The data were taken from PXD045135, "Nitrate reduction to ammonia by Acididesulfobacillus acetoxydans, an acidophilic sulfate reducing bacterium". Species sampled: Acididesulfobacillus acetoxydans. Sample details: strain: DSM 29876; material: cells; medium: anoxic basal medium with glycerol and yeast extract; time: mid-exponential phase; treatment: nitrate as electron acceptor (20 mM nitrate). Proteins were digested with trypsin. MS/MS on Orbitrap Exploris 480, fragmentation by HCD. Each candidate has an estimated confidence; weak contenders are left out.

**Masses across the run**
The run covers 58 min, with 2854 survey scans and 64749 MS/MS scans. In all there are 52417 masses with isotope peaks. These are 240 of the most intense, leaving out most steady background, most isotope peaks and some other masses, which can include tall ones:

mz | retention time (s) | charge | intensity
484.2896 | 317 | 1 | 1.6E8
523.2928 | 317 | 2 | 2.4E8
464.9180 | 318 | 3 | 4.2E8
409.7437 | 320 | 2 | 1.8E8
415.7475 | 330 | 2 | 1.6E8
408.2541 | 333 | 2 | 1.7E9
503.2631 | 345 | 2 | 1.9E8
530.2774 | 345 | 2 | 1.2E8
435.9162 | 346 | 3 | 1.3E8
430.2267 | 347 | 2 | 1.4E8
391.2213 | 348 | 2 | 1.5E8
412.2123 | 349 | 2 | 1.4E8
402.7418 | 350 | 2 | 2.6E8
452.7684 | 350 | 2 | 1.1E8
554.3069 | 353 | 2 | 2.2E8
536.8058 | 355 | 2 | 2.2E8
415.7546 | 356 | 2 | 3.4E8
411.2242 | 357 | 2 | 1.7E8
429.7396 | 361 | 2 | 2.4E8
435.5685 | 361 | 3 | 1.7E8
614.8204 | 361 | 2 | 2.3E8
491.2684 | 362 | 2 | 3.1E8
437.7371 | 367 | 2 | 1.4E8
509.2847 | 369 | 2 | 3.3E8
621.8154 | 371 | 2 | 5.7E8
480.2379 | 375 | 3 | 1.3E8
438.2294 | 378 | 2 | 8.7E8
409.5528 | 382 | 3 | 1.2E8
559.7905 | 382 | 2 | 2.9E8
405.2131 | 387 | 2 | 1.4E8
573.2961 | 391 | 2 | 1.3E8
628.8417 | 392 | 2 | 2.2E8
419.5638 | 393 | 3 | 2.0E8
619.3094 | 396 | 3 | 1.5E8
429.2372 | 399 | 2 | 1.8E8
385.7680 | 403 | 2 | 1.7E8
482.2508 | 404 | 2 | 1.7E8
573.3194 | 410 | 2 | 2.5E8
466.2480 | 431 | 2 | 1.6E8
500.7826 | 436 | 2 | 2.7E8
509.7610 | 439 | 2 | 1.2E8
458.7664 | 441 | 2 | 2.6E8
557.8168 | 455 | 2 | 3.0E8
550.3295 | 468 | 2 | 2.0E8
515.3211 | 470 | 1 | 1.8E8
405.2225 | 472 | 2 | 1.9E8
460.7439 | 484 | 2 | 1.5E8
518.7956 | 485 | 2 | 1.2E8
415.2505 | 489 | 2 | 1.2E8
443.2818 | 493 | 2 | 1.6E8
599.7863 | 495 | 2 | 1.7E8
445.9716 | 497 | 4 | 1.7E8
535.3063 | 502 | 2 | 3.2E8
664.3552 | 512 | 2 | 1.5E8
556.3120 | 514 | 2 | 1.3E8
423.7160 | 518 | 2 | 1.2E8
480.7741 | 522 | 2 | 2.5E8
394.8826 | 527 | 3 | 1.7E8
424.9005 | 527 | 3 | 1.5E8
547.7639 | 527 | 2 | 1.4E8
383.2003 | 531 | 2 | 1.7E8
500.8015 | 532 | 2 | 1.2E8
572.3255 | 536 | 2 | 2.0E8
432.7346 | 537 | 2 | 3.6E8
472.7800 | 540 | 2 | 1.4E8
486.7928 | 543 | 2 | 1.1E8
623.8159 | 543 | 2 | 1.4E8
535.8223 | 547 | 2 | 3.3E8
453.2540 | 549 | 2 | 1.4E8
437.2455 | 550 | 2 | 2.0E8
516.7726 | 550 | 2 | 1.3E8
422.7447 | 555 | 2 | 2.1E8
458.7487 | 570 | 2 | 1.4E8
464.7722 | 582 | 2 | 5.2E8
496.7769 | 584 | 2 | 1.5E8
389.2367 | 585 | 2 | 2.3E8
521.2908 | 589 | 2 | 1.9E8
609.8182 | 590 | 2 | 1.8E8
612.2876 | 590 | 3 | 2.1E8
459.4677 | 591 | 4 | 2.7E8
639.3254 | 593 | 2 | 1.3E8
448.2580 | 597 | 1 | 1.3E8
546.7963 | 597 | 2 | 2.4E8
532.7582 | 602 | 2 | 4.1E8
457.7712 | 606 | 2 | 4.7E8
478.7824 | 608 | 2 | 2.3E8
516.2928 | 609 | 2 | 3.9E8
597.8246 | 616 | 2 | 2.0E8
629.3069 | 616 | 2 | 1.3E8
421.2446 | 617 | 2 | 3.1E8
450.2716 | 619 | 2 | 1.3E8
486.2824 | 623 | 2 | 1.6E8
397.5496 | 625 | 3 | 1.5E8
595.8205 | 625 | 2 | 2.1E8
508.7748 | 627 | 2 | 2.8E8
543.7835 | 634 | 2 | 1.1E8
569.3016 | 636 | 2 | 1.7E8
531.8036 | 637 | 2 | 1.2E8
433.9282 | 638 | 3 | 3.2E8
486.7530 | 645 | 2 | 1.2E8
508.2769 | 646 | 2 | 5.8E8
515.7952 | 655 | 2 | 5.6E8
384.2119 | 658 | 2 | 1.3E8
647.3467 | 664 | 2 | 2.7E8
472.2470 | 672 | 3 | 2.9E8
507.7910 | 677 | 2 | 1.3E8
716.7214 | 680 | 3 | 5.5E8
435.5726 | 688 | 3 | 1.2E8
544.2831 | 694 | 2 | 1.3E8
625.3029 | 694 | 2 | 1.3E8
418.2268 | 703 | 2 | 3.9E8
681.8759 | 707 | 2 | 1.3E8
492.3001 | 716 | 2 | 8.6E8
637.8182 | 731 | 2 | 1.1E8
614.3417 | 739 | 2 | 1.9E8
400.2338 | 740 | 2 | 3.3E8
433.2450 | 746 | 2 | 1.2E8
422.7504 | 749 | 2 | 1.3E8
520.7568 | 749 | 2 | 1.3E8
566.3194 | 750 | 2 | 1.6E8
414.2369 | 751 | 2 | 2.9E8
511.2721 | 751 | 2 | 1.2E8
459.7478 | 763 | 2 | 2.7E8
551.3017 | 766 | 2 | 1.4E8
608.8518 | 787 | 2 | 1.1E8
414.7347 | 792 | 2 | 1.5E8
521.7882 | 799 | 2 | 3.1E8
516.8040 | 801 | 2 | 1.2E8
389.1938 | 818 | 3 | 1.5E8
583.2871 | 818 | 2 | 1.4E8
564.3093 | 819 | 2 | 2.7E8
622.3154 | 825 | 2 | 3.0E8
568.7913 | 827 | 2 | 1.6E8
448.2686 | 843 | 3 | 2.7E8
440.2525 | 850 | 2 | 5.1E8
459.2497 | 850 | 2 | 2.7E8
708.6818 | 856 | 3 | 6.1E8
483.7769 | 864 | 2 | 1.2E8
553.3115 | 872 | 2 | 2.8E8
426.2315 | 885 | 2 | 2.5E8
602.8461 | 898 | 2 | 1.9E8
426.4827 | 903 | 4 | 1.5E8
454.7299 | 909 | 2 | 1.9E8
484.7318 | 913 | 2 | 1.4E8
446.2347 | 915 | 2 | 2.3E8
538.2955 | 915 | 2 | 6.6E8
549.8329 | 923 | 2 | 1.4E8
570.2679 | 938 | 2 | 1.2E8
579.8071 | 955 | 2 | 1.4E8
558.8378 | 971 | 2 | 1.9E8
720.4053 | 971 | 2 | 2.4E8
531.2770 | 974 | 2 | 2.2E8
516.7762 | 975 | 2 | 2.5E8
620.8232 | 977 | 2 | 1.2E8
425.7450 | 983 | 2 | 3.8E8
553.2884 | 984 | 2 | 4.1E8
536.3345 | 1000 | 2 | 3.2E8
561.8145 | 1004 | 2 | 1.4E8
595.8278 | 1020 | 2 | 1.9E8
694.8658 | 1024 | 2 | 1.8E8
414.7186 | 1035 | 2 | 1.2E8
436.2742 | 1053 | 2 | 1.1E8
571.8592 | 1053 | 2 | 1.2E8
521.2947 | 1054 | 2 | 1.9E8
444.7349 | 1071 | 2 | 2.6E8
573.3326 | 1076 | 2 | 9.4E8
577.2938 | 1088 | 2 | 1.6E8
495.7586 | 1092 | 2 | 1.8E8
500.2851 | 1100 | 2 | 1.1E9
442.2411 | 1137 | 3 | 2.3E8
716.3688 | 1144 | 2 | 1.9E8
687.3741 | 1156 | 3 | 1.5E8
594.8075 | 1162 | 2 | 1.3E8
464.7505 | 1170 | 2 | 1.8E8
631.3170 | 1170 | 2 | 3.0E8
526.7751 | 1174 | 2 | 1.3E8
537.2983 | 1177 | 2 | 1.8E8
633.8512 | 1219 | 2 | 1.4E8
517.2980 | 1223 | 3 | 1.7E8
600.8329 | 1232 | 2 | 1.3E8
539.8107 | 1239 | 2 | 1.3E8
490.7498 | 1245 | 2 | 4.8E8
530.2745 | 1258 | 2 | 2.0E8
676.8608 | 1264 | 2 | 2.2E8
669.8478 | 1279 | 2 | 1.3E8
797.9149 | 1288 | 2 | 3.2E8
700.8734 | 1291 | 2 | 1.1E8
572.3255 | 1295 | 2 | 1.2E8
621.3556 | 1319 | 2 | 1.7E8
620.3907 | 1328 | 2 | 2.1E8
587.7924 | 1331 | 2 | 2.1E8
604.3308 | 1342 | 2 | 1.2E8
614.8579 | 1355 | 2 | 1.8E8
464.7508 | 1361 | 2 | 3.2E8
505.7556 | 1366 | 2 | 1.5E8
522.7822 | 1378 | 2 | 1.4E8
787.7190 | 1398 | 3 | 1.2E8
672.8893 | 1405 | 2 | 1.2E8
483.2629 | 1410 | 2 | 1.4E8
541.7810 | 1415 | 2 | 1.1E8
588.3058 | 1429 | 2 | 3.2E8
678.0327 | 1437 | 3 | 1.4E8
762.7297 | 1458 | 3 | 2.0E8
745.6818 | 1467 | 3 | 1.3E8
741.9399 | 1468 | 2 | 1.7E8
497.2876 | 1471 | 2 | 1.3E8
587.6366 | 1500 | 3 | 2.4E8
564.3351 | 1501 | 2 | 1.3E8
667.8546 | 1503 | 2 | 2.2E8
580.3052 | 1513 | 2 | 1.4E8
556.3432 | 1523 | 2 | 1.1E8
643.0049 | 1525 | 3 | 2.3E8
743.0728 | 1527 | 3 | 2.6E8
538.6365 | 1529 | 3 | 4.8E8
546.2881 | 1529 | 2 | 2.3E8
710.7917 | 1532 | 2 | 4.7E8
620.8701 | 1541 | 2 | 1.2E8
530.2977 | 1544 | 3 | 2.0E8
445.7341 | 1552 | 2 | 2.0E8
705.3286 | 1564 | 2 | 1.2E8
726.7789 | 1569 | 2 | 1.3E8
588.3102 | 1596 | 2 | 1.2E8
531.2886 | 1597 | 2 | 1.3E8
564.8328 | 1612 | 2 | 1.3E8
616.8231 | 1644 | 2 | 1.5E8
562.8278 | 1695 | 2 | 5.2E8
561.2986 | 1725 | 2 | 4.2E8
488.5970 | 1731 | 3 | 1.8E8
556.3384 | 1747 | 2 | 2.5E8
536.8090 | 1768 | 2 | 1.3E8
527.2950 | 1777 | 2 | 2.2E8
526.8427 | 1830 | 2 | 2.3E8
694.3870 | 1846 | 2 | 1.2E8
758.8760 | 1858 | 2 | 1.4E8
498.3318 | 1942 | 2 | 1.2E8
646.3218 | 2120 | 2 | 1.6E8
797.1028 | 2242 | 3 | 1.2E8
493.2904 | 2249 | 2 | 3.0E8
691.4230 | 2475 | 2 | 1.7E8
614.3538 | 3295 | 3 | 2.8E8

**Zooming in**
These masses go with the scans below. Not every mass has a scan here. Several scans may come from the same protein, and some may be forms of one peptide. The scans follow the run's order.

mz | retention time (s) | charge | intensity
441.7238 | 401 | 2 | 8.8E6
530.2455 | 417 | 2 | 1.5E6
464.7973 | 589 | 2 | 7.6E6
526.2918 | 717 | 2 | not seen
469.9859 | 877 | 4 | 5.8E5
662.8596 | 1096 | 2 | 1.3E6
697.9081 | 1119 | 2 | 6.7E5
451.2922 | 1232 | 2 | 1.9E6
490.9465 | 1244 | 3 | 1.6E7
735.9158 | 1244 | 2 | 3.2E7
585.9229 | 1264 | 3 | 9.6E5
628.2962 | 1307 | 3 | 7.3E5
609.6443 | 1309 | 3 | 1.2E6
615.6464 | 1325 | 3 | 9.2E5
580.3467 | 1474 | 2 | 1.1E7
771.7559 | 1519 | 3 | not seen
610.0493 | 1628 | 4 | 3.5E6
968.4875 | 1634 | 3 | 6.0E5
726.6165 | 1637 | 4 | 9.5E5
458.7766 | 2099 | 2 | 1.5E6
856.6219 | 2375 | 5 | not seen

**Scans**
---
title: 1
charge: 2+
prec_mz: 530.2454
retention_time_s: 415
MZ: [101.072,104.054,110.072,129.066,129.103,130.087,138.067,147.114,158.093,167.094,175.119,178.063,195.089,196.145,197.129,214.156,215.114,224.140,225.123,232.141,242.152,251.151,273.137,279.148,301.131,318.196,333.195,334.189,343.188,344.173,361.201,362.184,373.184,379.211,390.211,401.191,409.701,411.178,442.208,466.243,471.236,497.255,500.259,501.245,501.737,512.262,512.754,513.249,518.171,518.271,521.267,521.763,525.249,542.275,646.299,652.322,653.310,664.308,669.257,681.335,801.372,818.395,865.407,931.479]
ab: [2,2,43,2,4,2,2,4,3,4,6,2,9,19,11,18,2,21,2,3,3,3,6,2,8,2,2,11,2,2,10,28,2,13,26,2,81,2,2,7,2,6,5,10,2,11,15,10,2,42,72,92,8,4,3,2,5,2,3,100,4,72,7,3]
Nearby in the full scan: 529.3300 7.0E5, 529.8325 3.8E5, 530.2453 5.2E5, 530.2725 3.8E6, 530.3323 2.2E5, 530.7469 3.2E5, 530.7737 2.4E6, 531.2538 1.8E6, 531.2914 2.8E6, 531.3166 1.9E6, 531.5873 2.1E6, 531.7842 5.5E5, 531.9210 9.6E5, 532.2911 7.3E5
Hits:
1) GHSEEEMIK	90%
Protein: histidine kinase (DEACI_2520, A0A8S0X5Q2)
Labelled peaks: y1 at 147.114, y7 at 865.407, y8 2+ at 501.737, b2 at 195.089, b6 at 669.257, y1-H2O at 129.103, y1-NH3 at 130.087, a2 at 167.094, imm. M at 104.054, imm. H at 110.072

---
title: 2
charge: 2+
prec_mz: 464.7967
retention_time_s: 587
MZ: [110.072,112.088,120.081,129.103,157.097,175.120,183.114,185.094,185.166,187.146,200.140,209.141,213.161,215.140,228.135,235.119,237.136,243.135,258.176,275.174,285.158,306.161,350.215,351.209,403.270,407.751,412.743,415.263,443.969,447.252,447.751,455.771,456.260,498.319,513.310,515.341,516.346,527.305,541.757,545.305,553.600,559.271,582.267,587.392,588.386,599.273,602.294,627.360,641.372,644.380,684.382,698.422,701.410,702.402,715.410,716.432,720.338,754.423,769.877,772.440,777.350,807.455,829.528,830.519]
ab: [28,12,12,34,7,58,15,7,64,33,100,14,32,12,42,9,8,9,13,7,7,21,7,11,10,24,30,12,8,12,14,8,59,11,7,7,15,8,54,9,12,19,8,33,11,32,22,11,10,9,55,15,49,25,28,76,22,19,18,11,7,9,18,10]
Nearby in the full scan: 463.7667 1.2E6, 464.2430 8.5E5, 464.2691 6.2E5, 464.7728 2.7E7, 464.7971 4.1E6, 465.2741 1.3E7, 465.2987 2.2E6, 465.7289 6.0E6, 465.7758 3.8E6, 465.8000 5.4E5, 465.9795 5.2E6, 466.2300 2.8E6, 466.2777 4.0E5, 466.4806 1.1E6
Hits:
1) VLEALKAGK	99%
Protein: Large ribosomal subunit protein uL4 (rplD, A0A8S0WEH9)
Labelled peaks: y3 at 275.174, y4 at 403.270, y5 at 516.346, y6 at 587.392, y7 at 716.432, y8 at 829.528, y8 2+ at 415.263, b2 at 213.161, y1-H2O at 129.103, y7-H2O at 698.422, a2 at 185.166

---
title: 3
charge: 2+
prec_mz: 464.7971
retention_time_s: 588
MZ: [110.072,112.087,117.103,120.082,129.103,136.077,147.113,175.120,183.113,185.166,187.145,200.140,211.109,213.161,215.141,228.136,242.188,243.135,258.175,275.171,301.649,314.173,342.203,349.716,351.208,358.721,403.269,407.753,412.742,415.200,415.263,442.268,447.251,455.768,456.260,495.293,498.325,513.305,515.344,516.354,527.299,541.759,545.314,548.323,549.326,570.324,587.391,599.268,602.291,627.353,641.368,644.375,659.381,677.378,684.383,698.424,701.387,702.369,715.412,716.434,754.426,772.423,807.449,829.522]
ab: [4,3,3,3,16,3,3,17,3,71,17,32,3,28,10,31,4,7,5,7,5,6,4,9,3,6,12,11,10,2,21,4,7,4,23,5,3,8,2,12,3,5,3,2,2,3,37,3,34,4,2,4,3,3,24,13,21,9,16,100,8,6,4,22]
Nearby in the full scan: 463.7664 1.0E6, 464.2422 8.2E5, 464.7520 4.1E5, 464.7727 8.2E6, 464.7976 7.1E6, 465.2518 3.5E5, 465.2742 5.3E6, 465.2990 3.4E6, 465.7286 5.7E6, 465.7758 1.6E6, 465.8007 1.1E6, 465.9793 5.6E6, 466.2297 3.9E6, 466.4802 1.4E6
The same precursor as scan 2 and at about the same time. The peaks in common include scan 2's b2, y3, y4, y5, y6, y7, y8 and y8 2+.
Hits:
1) VLEALKAGK	99%
Protein: Large ribosomal subunit protein uL4 (rplD, A0A8S0WEH9)
Labelled peaks: y1 at 147.113, y3 at 275.171, y4 at 403.269, y5 at 516.354, y6 at 587.391, y7 at 716.434, y7 2+ at 358.721, y8 at 829.522, y8 2+ at 415.263, b2 at 213.161, b3 at 342.203, y1-H2O at 129.103, y7-H2O at 698.424, y7-H2O 2+ at 349.716, a2 at 185.166, KA internal at 200.140, LE-CO internal at 215.141, LK internal at 242.188, LE internal at 243.135, LEA internal at 314.173, EALK internal at 442.268

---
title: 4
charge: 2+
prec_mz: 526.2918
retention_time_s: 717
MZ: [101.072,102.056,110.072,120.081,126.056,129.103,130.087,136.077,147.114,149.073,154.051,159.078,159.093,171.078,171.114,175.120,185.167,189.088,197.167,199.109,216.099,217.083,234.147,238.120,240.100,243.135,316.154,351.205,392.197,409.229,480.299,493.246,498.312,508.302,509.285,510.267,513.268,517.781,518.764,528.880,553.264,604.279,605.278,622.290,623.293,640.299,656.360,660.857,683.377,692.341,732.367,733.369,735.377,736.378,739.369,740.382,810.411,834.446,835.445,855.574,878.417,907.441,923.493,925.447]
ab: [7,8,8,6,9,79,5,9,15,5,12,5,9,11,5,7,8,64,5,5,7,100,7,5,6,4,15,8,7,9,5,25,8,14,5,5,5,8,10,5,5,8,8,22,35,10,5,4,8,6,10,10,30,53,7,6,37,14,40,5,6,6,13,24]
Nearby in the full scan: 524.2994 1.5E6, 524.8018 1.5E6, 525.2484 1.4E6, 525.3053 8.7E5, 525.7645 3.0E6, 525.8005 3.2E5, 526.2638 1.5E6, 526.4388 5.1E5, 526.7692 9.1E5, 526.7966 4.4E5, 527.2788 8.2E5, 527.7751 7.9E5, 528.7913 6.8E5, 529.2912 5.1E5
Hits:
1) KLAVSSDFGK	90%
Protein: CDP-diacylglycerol--serine O-phosphatidyltransferase (DEACI_1831, A0A8S0W302)
Labelled peaks: y1 at 147.114, y3 at 351.205, y5 at 553.264, y6 at 640.299, y7 at 739.369, y8 at 810.411, y9 at 923.493, y1-H2O at 129.103, y1-NH3 at 130.087, y6-H2O at 622.290, b7-H2O at 683.377, precursor-NH3 2+ at 517.781, imm. F at 120.081

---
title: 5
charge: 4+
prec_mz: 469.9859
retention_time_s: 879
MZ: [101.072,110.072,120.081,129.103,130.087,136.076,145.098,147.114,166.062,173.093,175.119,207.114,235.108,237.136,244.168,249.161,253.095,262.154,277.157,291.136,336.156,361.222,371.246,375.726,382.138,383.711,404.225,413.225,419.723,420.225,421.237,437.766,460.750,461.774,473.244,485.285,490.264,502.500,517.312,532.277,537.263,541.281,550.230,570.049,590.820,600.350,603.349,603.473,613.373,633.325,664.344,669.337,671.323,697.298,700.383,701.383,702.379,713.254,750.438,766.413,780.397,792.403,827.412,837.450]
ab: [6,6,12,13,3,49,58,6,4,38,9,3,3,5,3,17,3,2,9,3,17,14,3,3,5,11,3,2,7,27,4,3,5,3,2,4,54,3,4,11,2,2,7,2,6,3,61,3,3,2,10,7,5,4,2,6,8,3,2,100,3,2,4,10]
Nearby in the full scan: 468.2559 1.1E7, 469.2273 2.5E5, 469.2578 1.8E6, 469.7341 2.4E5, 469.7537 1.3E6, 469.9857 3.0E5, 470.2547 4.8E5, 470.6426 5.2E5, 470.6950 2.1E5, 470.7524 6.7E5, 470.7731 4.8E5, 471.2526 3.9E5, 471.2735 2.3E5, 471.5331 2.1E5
Hits:
1) DHEPAFVW[+15.9949]EHKNPVR	40%
Protein: Sulphite reductase, subunit A (DEACI_4025, A0A8S0WIA2), if the peptide is right
Labelled peaks: y1 at 175.119, y3 at 371.246, y4 at 485.285, y5 at 613.373, y6 at 750.438, y6 2+ at 375.726, y8 2+ at 541.281, y9 2+ at 590.820, y10 2+ at 664.344, b2 at 253.095, b3 at 382.138, b5 at 550.230, b6 at 697.298, y8-H2O 2+ at 532.277, imm. H at 110.072, imm. F at 120.081

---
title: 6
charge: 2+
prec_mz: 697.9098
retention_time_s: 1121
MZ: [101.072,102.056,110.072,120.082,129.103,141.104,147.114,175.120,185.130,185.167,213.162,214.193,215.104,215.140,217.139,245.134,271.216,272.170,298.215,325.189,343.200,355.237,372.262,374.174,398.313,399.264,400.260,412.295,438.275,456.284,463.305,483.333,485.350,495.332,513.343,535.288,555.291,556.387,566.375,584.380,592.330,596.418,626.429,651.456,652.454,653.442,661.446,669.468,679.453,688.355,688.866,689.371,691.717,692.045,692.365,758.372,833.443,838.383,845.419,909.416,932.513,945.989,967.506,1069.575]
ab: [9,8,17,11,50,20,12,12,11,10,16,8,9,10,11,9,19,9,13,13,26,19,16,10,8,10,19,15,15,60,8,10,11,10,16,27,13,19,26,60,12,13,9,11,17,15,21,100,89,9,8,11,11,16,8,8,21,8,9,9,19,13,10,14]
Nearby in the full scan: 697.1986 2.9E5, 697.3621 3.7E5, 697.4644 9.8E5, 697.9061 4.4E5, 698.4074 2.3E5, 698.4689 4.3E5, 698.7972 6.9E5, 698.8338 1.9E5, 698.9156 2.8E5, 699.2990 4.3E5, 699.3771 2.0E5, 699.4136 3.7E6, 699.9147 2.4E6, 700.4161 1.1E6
Hits:
1) VLLHVNTELTQK	90%
Protein: chorismate mutase (DEACI_2585, A0A8S0XY28)
Labelled peaks: y1 at 147.114, y7 at 833.443, y8 at 932.513, y9 at 1069.575, y9 2+ at 535.288, b2 at 213.162, b4 at 463.305, y1-H2O at 129.103, a2 at 185.167, imm. Q at 101.072, imm. E at 102.056, imm. H at 110.072

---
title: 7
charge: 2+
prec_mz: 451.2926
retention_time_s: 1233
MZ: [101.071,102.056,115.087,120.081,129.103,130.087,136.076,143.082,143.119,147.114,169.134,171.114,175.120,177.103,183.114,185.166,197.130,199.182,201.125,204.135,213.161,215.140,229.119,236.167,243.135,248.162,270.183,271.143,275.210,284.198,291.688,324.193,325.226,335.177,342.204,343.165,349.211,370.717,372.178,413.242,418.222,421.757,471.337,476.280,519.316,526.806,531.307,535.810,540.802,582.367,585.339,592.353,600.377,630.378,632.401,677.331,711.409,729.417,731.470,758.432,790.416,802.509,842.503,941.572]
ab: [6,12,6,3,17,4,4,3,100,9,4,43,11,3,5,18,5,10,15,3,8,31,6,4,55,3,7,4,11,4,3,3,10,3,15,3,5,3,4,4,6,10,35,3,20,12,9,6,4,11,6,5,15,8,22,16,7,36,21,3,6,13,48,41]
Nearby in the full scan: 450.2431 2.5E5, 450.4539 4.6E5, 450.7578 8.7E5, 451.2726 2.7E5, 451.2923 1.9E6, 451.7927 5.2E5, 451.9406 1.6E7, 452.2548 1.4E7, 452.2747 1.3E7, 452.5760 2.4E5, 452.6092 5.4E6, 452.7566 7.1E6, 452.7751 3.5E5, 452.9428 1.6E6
Hits:
1) VAVLGLTTK	99%
Protein: 2',3'-cyclic-nucleotide 2'-phosphodiesterase/3'-nucleotidase (DEACI_0175, A0A8S0W672)
Labelled peaks: y1 at 147.114, y2 at 248.162, y3 at 349.211, y5 at 519.316, y6 at 632.401, y7 at 731.470, y8 at 802.509, b2 at 171.114, b3 at 270.183, y1-H2O at 129.103, y1-NH3 at 130.087, a2 at 143.119
Looks chimeric with: AVIEVLEEPVKK, charge 3, m/z 451.94; its peaks: y2 at 275.210, b3 at 284.198, b4 at 413.242, y5 at 600.377, y6 at 729.417, y7 at 842.503, y8 at 941.572

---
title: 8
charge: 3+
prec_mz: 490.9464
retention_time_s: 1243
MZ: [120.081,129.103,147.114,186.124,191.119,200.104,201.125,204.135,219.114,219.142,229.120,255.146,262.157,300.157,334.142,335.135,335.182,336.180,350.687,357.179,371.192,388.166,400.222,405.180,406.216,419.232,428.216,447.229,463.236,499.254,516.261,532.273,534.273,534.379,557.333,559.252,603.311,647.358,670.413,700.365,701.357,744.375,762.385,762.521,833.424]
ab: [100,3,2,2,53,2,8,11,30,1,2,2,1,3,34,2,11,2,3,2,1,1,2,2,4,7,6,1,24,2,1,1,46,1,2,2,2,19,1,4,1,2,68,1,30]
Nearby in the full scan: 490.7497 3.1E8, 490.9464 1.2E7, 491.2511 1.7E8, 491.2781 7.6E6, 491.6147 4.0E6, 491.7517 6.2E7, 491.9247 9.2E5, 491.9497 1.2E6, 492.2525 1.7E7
Hits:
1) KSDLILTPAEVER	90%
Protein: Sulphite reductase, subunit A (DEACI_4025, A0A8S0WIA2)
Labelled peaks: y4 at 532.273, y5 at 603.311, y6 at 700.365, y6 2+ at 350.687, b5 at 557.333, b6 at 670.413
Looks chimeric with: FADIAGAMGK, charge 2, m/z 490.75; its peaks: y1 at 147.114, y2 at 204.135, b2 at 219.114, b3 at 334.142, y4 at 406.216, b4 at 447.229, y5 at 463.236, y6 at 534.273, y7 at 647.358, y8 at 762.385, y9 at 833.424

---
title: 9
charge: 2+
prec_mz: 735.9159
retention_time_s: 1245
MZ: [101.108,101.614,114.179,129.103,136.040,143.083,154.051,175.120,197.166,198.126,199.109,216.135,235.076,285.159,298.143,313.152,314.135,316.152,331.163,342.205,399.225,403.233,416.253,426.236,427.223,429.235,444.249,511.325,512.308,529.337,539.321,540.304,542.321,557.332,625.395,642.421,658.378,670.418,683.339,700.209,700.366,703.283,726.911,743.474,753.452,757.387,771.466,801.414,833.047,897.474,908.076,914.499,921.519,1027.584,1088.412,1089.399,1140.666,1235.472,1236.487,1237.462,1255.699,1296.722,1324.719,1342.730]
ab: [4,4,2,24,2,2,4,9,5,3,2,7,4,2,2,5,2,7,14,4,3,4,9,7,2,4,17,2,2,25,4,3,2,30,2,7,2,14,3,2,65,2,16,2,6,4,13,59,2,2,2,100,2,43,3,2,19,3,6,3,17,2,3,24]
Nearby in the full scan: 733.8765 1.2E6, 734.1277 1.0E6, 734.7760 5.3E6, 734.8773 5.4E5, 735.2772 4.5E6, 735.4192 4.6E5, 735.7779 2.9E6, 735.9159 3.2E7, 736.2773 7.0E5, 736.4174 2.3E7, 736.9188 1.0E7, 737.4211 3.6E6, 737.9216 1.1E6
Same neutral mass as scan 8, in a different charge state and at about the same time. The peaks in common include scan 8's b5, b6 and y6.
Hits:
1) KSDLILTPAEVER	99%
Protein: Sulphite reductase, subunit A (DEACI_4025, A0A8S0WIA2)
Labelled peaks: y1 at 175.120, y3 at 403.233, y6 at 700.366, y7 at 801.414, y8 at 914.499, y9 at 1027.584, y10 at 1140.666, y11 at 1255.699, y12 at 1342.730, b2 at 216.135, b3 at 331.163, b4 at 444.249, b5 at 557.332, b6 at 670.418, b7 at 771.466, b12 at 1296.722, y6-NH3 at 683.339, y8-NH3 at 897.474, y12-H2O at 1324.719, b2-H2O at 198.126, b2-NH3 at 199.109, b3-H2O at 313.152, b3-NH3 at 314.135, b4-H2O at 426.236, b4-NH3 at 427.223, b5-H2O at 539.321, b5-NH3 at 540.304, b7-H2O at 753.452, a1 at 101.108, a4 at 416.253, a5 at 529.337, a6 at 642.421, a7 at 743.474, precursor-H2O 2+ at 726.911, PAE internal at 298.143, SDL internal at 316.152, DLI internal at 342.205, SDLI internal at 429.235

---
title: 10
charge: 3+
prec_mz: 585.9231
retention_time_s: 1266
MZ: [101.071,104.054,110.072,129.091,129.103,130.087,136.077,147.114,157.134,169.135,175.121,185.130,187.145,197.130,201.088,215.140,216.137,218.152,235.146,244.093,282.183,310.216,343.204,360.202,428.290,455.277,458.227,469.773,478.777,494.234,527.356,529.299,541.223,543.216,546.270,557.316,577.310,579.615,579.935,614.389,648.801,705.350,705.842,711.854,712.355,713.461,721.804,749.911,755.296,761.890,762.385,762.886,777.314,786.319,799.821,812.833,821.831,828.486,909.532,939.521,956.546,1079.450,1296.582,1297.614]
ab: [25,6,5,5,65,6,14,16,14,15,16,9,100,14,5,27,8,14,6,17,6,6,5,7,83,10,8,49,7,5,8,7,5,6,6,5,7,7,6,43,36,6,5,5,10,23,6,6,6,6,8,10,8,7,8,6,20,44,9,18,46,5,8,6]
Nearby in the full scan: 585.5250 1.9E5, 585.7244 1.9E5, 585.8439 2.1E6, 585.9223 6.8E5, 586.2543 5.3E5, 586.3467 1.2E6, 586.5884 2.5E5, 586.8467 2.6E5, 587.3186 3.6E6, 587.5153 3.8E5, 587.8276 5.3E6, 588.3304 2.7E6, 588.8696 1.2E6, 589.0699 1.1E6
Hits:
1) LAELEDATEAEADANR + a potassium ion in place of a proton (+37.956 Da) (site open)	40%
Protein: Sulphite reductase, subunit A (DEACI_4025, A0A8S0WIA2), if the peptide is right
Labelled peaks: y1 at 175.121, y3 at 360.202, y5 at 546.270, y10 2+ at 543.216, y13 2+ at 721.804, y14 2+ at 786.319, y15 2+ at 821.831, b2 at 185.130, y14-H2O 2+ at 777.314, y15-H2O 2+ at 812.833, a2 at 157.134

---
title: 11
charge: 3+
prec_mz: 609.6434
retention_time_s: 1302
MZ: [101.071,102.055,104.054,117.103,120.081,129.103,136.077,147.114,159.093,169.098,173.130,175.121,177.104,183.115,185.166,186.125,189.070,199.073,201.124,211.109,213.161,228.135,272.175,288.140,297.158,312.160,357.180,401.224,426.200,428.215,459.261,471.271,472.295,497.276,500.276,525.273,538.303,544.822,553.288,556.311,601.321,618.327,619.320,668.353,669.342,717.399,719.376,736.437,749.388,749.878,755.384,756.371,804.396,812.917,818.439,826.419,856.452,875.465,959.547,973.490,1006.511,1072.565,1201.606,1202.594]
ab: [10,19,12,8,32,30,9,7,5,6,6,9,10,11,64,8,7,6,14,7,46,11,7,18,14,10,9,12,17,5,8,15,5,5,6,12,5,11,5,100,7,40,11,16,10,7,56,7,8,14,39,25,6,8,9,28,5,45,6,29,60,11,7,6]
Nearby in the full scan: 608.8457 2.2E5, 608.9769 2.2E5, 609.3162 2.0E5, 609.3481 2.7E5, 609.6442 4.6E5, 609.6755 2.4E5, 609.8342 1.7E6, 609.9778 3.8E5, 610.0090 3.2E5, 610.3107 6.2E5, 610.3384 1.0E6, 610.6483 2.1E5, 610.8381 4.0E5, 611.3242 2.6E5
Hits:
1) LSEPAQEVFASNT[-18.0106]PAQR	80%
2) LSEPAQEVFAS[-18.0106]NTPAQR	10%
Protein: Sulphite reductase, subunit A (DEACI_4025, A0A8S0WIA2)
Labelled peaks for the first candidate: y1 at 175.121, y4 at 471.271, y6 at 668.353, y7 at 755.384, y8 at 826.419, y9 at 973.490, y10 at 1072.565, y11 at 1201.606, y14 2+ at 749.388, b2 at 201.124, b2-H2O at 183.115, b3-H2O at 312.160, a2 at 173.130, PAQ internal at 297.158, QEV internal at 357.180, EPAQ internal at 426.200, AQEV internal at 428.215, PAQEV internal at 525.273, imm. Q at 101.071, imm. E at 102.055, imm. F at 120.081

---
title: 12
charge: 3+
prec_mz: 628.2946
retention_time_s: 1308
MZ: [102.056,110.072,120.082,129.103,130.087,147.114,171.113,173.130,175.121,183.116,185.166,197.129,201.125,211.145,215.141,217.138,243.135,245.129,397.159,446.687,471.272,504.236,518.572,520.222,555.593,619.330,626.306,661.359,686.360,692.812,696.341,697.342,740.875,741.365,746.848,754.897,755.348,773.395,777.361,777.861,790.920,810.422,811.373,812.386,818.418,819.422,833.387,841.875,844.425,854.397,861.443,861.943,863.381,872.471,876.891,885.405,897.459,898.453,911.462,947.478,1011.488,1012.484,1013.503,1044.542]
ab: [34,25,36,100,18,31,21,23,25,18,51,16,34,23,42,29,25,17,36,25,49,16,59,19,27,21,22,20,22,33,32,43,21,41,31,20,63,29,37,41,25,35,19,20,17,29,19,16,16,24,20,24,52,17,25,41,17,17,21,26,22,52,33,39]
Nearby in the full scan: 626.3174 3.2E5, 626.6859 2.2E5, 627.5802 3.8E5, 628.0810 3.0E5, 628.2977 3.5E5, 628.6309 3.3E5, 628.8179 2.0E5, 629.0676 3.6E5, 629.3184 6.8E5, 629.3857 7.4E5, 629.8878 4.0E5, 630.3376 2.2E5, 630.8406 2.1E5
Hits:
1) LSEPAQEVFASNTPAQR, carrying a calcium ion in place of two protons (+37.947 Da) at an undetermined site	90%
Protein: Sulphite reductase, subunit A (DEACI_4025, A0A8S0WIA2)
Labelled peaks: y1 at 175.121, y4 at 471.272, y6 at 686.360, y7 at 773.395, y8 at 844.425, y14 2+ at 777.361, y14 3+ at 518.572, y15 2+ at 841.875, y16 2+ at 885.405, b2 at 201.125, b6 at 626.306, y16-NH3 2+ at 876.891, b2-H2O at 183.116, a2 at 173.130, imm. E at 102.056, imm. F at 120.082, y14 2+ 13C at 777.861

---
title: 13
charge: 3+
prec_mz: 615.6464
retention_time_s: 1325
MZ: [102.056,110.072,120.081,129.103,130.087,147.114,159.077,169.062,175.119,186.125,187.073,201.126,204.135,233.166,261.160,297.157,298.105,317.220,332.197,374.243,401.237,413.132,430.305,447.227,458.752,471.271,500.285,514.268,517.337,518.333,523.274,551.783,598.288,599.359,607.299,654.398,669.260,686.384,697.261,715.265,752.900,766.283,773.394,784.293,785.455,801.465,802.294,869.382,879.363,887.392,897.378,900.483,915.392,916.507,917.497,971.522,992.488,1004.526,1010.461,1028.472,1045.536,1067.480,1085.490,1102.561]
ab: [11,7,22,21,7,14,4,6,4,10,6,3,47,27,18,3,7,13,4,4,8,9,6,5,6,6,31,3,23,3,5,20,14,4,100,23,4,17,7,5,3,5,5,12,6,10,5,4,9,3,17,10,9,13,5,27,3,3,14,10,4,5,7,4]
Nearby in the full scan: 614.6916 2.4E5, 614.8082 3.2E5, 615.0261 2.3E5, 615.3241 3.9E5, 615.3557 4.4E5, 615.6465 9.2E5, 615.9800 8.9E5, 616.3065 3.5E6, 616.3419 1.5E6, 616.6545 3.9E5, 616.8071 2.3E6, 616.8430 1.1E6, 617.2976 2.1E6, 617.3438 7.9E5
Relative to scan 12, the neutral mass is about 37.94 Da lighter. Shared peaks include scan 12's b2, y1, y4 and y7.
Hits:
1) LSEPAQEVFASNTPAQR	60%
Protein: Sulphite reductase, subunit A (DEACI_4025, A0A8S0WIA2), if the peptide is right
Labelled peaks: y1 at 175.119, y4 at 471.271, y7 at 773.394, b2 at 201.126, imm. E at 102.056, imm. F at 120.081
Looks chimeric with: FLADVSVPAANK, charge 2, m/z 616.34; its peaks: y1 at 147.114, b2 at 261.160, b3 at 332.197, b4 at 447.227, y5 at 500.285, y7 at 686.384, y8 at 785.455, b9 at 900.483, b10 at 971.522

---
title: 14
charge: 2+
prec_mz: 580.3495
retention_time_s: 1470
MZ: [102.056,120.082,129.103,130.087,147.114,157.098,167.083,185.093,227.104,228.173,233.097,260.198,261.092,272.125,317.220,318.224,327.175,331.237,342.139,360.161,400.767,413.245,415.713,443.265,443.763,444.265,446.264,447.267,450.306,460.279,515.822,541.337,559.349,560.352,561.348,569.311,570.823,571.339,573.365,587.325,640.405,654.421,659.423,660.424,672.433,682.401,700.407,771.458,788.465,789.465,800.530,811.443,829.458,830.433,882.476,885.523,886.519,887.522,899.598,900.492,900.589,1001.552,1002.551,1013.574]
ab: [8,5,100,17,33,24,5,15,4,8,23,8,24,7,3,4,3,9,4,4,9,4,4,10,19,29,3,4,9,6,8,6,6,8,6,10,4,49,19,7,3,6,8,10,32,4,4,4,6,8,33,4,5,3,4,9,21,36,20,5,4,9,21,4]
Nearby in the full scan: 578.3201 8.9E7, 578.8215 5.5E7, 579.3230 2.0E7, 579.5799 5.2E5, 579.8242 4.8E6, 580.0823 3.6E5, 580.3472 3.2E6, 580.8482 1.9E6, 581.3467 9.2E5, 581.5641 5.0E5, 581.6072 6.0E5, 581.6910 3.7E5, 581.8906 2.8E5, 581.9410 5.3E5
Hits:
1) EMVKVLEALK	90%
Protein: Large ribosomal subunit protein uL4 (rplD, A0A8S0WEH9)
Labelled peaks: y1 at 147.114, y2 at 260.198, y3 at 331.237, y4 at 460.279, y5 at 573.365, y6 at 672.433, y7 at 800.530, y7 2+ at 400.767, y8 at 899.598, y8 2+ at 450.306, y9 2+ at 515.822, b2 at 261.092, b3 at 360.161, b5 at 587.325, b6 at 700.407, b7 at 829.458, b8 at 900.492, b9 at 1013.574, y1-H2O at 129.103, y1-NH3 at 130.087, y6-H2O at 654.421, b5-H2O at 569.311, b6-H2O at 682.401, b7-H2O at 811.443, b8-H2O at 882.476, a1 at 102.056, a2 at 233.097, precursor-H2O 2+ at 571.339, VK internal at 228.173, VLEA internal at 413.245

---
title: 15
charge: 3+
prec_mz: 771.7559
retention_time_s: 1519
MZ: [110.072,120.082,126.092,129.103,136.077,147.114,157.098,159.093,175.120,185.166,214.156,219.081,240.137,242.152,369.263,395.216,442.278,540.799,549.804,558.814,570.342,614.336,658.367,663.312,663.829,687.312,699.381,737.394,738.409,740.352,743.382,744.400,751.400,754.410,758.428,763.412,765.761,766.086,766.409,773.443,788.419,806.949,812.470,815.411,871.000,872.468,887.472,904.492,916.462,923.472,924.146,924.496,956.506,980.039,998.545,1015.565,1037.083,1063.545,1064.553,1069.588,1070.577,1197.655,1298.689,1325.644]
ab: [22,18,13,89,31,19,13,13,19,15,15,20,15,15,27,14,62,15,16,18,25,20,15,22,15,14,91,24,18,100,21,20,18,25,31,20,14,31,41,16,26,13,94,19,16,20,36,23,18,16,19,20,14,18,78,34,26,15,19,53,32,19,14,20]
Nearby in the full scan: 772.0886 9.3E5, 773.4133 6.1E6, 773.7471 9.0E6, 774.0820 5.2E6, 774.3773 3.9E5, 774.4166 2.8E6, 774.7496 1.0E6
Hits:
1) IVRPYEEKTQAWLEQPLGR	99%
Protein: 2',3'-cyclic-nucleotide 2'-phosphodiesterase/3'-nucleotidase (DEACI_0175, A0A8S0W672)
Labelled peaks: y1 at 175.120, y4 at 442.278, y5 at 570.342, y6 at 699.381, y7 at 812.470, y8 at 998.545, y9 at 1069.588, y10 at 1197.655, y11 at 1298.689, b3 at 369.263, b6 at 758.428, b7 at 887.472, b8 at 1015.565, b9 2+ at 558.814, b11 2+ at 658.367, b12 2+ at 751.400, b14 2+ at 872.468, b9-H2O 2+ at 549.804, b10-NH3 2+ at 614.336, a2 at 185.166, precursor-H2O 3+ at 765.761, precursor-NH3 3+ at 766.086, imm. Y at 136.077, imm. W at 159.093

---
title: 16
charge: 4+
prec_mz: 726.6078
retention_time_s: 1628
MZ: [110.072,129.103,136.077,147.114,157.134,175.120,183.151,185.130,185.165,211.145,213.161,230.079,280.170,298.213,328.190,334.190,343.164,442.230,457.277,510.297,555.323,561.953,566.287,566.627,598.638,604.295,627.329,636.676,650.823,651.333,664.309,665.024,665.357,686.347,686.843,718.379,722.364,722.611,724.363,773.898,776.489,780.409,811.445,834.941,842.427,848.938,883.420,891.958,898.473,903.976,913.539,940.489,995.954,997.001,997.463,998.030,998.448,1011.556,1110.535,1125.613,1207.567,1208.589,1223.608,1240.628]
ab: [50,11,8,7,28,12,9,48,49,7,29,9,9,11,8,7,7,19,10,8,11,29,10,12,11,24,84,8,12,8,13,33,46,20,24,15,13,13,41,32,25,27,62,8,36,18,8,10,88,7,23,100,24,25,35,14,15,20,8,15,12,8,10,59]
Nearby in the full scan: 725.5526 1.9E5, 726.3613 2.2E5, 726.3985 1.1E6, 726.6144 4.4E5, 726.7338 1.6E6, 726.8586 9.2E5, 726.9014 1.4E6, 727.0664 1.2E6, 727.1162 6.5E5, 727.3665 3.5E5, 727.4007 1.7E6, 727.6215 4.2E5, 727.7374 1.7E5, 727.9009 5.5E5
Hits:
1) NPVRLPVHPEAFSDHPLWQEYSER	90%
Protein: Sulphite reductase, subunit A (DEACI_4025, A0A8S0WIA2)
Labelled peaks: y1 at 175.120, y7 at 997.463, y8 at 1110.535, y9 at 1207.567, y9 2+ at 604.295, y16 2+ at 995.954, y16 3+ at 664.309, b7 at 776.489, b8 at 913.539, b8 2+ at 457.277, b14 2+ at 780.409, b15 2+ at 848.938, b15 3+ at 566.287, b16 3+ at 598.638, precursor-NH3 4+ at 722.364, imm. H at 110.072, imm. Y at 136.077, b15 3+ 13C at 566.627, precursor-NH3 4+ 13C at 722.611
Looks chimeric with: IVDNLSPSYAFVK, charge 2, m/z 726.90; its peaks: y1 at 147.114, b2 at 213.161, b3 at 328.190, b4 at 442.230, y7 at 811.445, y8 at 898.473, y9 at 1011.556, y11 at 1240.628

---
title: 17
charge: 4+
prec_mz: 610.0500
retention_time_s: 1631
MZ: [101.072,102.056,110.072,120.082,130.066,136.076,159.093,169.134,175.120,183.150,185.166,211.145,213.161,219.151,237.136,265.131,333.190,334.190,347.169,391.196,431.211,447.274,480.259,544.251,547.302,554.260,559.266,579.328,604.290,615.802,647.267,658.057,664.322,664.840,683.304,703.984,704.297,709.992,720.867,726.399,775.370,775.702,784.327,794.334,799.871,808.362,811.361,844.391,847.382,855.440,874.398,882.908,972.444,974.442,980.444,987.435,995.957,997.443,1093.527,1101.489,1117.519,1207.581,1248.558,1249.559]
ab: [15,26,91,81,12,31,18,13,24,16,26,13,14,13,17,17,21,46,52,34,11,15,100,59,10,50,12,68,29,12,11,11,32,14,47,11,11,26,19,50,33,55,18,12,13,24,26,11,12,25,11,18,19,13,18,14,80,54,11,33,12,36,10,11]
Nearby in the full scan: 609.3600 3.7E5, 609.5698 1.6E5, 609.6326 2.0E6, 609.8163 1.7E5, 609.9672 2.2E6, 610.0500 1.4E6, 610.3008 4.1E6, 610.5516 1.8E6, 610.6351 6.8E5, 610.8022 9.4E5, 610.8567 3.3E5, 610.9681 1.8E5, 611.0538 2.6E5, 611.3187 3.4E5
Relative to scan 16, the neutral mass is about 466.23 Da lighter. Shared peaks include that scan's y1, y7, y9, y9 2+ and y16 2+.
Hits:
1) LPVHPEAFSDHPLWQEYSER	99%
Protein: Sulphite reductase, subunit A (DEACI_4025, A0A8S0WIA2)
Labelled peaks: y1 at 175.120, y3 at 391.196, y4 at 554.260, y5 at 683.304, y6 at 811.361, y7 at 997.443, y9 at 1207.581, y9 2+ at 604.290, y13 2+ at 847.382, y14 2+ at 882.908, y16 2+ at 995.957, y17 3+ at 709.992, y19 3+ at 775.370, b2 at 211.145, b4 at 447.274, b10 at 1093.527, b11 2+ at 615.802, b12 2+ at 664.322, b13 2+ at 720.867, y6-NH3 at 794.334, y14-NH3 2+ at 874.398, y16-NH3 2+ at 987.435, b7-H2O at 726.399, a2 at 183.150, VH internal at 237.136, PVH internal at 334.190, PEAFSD internal at 647.267, imm. Q at 101.072, imm. E at 102.056, imm. H at 110.072, imm. F at 120.082, imm. Y at 136.076, imm. W at 159.093, y19 3+ 13C at 775.702

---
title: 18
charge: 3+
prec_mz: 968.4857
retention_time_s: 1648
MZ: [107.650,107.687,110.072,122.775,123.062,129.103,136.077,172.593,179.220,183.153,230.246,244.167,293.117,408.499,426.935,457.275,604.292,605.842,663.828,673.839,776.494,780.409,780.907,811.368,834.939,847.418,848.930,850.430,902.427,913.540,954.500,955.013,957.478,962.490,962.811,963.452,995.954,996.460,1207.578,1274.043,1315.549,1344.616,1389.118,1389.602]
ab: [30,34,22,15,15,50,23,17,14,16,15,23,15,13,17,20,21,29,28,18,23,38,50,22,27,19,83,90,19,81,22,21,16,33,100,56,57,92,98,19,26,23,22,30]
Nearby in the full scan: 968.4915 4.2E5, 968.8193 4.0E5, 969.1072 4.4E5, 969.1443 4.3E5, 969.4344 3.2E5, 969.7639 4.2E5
Same neutral mass as scan 16, in a different charge state and at about the same time. Recurring here: scan 16's b8, b8 2+, b14 2+, b15 2+, y9, y9 2+ and y16 2+.
Hits:
1) NPVRLPVHPEAFSDHPLWQEYSER	60%
Protein: Sulphite reductase, subunit A (DEACI_4025, A0A8S0WIA2), if the peptide is right
Labelled peaks: y6 at 811.368, y9 at 1207.578, y9 2+ at 604.292, y16 2+ at 995.954, b8 at 913.540, b8 2+ at 457.275, b11 2+ at 605.842, b14 2+ at 780.409, b15 2+ at 848.930, precursor-H2O 3+ at 962.490, precursor-NH3 3+ at 962.811, imm. H at 110.072, imm. Y at 136.077, b14 2+ 13C at 780.907, y16 2+ 13C at 996.460

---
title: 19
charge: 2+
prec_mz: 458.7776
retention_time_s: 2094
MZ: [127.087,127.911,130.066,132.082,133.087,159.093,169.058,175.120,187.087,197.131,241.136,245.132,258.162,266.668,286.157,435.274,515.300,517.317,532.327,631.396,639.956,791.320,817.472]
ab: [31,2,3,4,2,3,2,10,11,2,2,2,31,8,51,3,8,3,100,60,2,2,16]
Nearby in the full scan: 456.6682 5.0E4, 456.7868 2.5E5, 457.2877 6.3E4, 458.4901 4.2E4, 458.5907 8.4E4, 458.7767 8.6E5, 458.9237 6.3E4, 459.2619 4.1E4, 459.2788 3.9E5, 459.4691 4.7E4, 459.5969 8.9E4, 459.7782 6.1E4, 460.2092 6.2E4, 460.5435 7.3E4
Hits:
1) VWVPFLR	99%
Protein: 2',3'-cyclic-nucleotide 2'-phosphodiesterase/3'-nucleotidase (DEACI_0175, A0A8S0W672)
Labelled peaks: y1 at 175.120, y3 at 435.274, y4 at 532.327, y4 2+ at 266.668, y5 at 631.396, y6 at 817.472, b2 at 286.157, y4-NH3 at 515.300, a2 at 258.162, VP internal at 197.131, PF internal at 245.132, imm. W at 159.093

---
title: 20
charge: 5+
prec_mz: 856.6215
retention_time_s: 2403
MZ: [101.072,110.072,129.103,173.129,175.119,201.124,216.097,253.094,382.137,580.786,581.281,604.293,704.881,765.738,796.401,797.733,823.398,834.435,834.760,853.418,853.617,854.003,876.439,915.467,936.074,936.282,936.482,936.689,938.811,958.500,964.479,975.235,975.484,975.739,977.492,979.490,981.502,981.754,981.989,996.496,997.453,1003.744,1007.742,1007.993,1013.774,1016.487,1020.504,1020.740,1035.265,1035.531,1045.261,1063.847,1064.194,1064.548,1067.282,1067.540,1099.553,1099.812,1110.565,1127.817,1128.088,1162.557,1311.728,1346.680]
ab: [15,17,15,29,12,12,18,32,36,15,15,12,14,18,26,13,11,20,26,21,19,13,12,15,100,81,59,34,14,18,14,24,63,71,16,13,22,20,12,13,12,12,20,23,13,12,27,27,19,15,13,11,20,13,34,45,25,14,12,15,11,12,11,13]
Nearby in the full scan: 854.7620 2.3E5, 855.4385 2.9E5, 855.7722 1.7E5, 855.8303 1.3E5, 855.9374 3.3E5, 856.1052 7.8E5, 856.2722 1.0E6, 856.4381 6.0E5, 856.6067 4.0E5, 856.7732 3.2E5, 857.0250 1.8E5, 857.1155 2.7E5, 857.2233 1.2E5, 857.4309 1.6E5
Compared with scan 16, the neutral mass is about 1375.67 Da heavier. Recurring here: that scan's y1, y7 and y9 2+.
Hits:
1) DHEPAFVWEHKNPVRLPVHPEAFSDHPLWQEYSER	60%
Protein: Sulphite reductase, subunit A (DEACI_4025, A0A8S0WIA2), if the peptide is right
Labelled peaks: y1 at 175.119, y7 at 997.453, y9 2+ at 604.293, y19 2+ at 1162.557, y22 2+ at 1346.680, b2 at 253.094, b3 at 382.137, b18-H2O 2+ at 1067.540, imm. Q at 101.072, imm. H at 110.072

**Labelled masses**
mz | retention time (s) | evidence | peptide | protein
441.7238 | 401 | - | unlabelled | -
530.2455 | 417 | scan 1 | GHSEEEMIK | histidine kinase (A0A8S0X5Q2)
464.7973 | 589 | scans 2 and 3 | VLEALKAGK | rplD
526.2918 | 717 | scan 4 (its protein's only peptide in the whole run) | KLAVSSDFGK | CDP-diacylglycerol--serine O-phosphatidyltransferase (A0A8S0W302) (rests on one peptide)
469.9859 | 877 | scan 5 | DHEPAFVW[+15.9949]EHKNPVR (only a guess) | Sulphite reductase, subunit A (A0A8S0WIA2), if the peptide is right
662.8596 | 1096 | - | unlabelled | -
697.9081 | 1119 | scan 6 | VLLHVNTELTQK | chorismate mutase (A0A8S0XY28)
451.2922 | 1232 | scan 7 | VAVLGLTTK | 2',3'-cyclic-nucleotide 2'-phosphodiesterase/3'-nucleotidase (A0A8S0W672)
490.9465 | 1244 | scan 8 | KSDLILTPAEVER | Sulphite reductase, subunit A (A0A8S0WIA2)
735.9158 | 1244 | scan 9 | KSDLILTPAEVER | Sulphite reductase, subunit A (A0A8S0WIA2)
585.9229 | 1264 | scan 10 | LAELEDATEAEADANR with a potassium ion in place of a proton (+37.956 Da); the site is not settled (only a guess) | Sulphite reductase, subunit A (A0A8S0WIA2), if the peptide is right
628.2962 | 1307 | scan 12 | LSEPAQEVFASNTPAQR, carrying a calcium ion in place of two protons (+37.947 Da) at an undetermined site | Sulphite reductase, subunit A (A0A8S0WIA2)
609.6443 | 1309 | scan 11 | LSEPAQEVFASNT[-18.0106]PAQR (site uncertain) | Sulphite reductase, subunit A (A0A8S0WIA2)
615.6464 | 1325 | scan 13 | LSEPAQEVFASNTPAQR (uncertain) | Sulphite reductase, subunit A (A0A8S0WIA2), if the peptide is right
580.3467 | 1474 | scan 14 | EMVKVLEALK | rplD
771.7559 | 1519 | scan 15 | IVRPYEEKTQAWLEQPLGR | 2',3'-cyclic-nucleotide 2'-phosphodiesterase/3'-nucleotidase (A0A8S0W672)
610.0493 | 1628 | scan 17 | LPVHPEAFSDHPLWQEYSER | Sulphite reductase, subunit A (A0A8S0WIA2)
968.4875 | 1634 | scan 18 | NPVRLPVHPEAFSDHPLWQEYSER (uncertain) | Sulphite reductase, subunit A (A0A8S0WIA2), if the peptide is right
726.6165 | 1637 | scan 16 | NPVRLPVHPEAFSDHPLWQEYSER | Sulphite reductase, subunit A (A0A8S0WIA2)
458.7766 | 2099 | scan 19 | VWVPFLR | 2',3'-cyclic-nucleotide 2'-phosphodiesterase/3'-nucleotidase (A0A8S0W672)
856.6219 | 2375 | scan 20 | DHEPAFVWEHKNPVRLPVHPEAFSDHPLWQEYSER (uncertain) | Sulphite reductase, subunit A (A0A8S0WIA2), if the peptide is right

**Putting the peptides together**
- Scans 2, 3 and 14: 2 peptides of Large ribosomal subunit protein uL4 (rplD, A0A8S0WEH9). These scans cover residues 138-150 of its 207 residues.
- Scans 7, 15 and 19: 3 peptides of 2',3'-cyclic-nucleotide 2'-phosphodiesterase/3'-nucleotidase (DEACI_0175, A0A8S0W672). These scans cover residues 149-157, 182-188 and 302-320 of its 534 residues.
- Scans 8, 9, 11, 12, 16 and 17: 4 peptides of Sulphite reductase, subunit A (DEACI_4025, A0A8S0WIA2). These scans cover residues 197-220, 341-357 and 428-440 of its 443 residues. Scans 5, 10, 13, 18 and 20 may belong here too.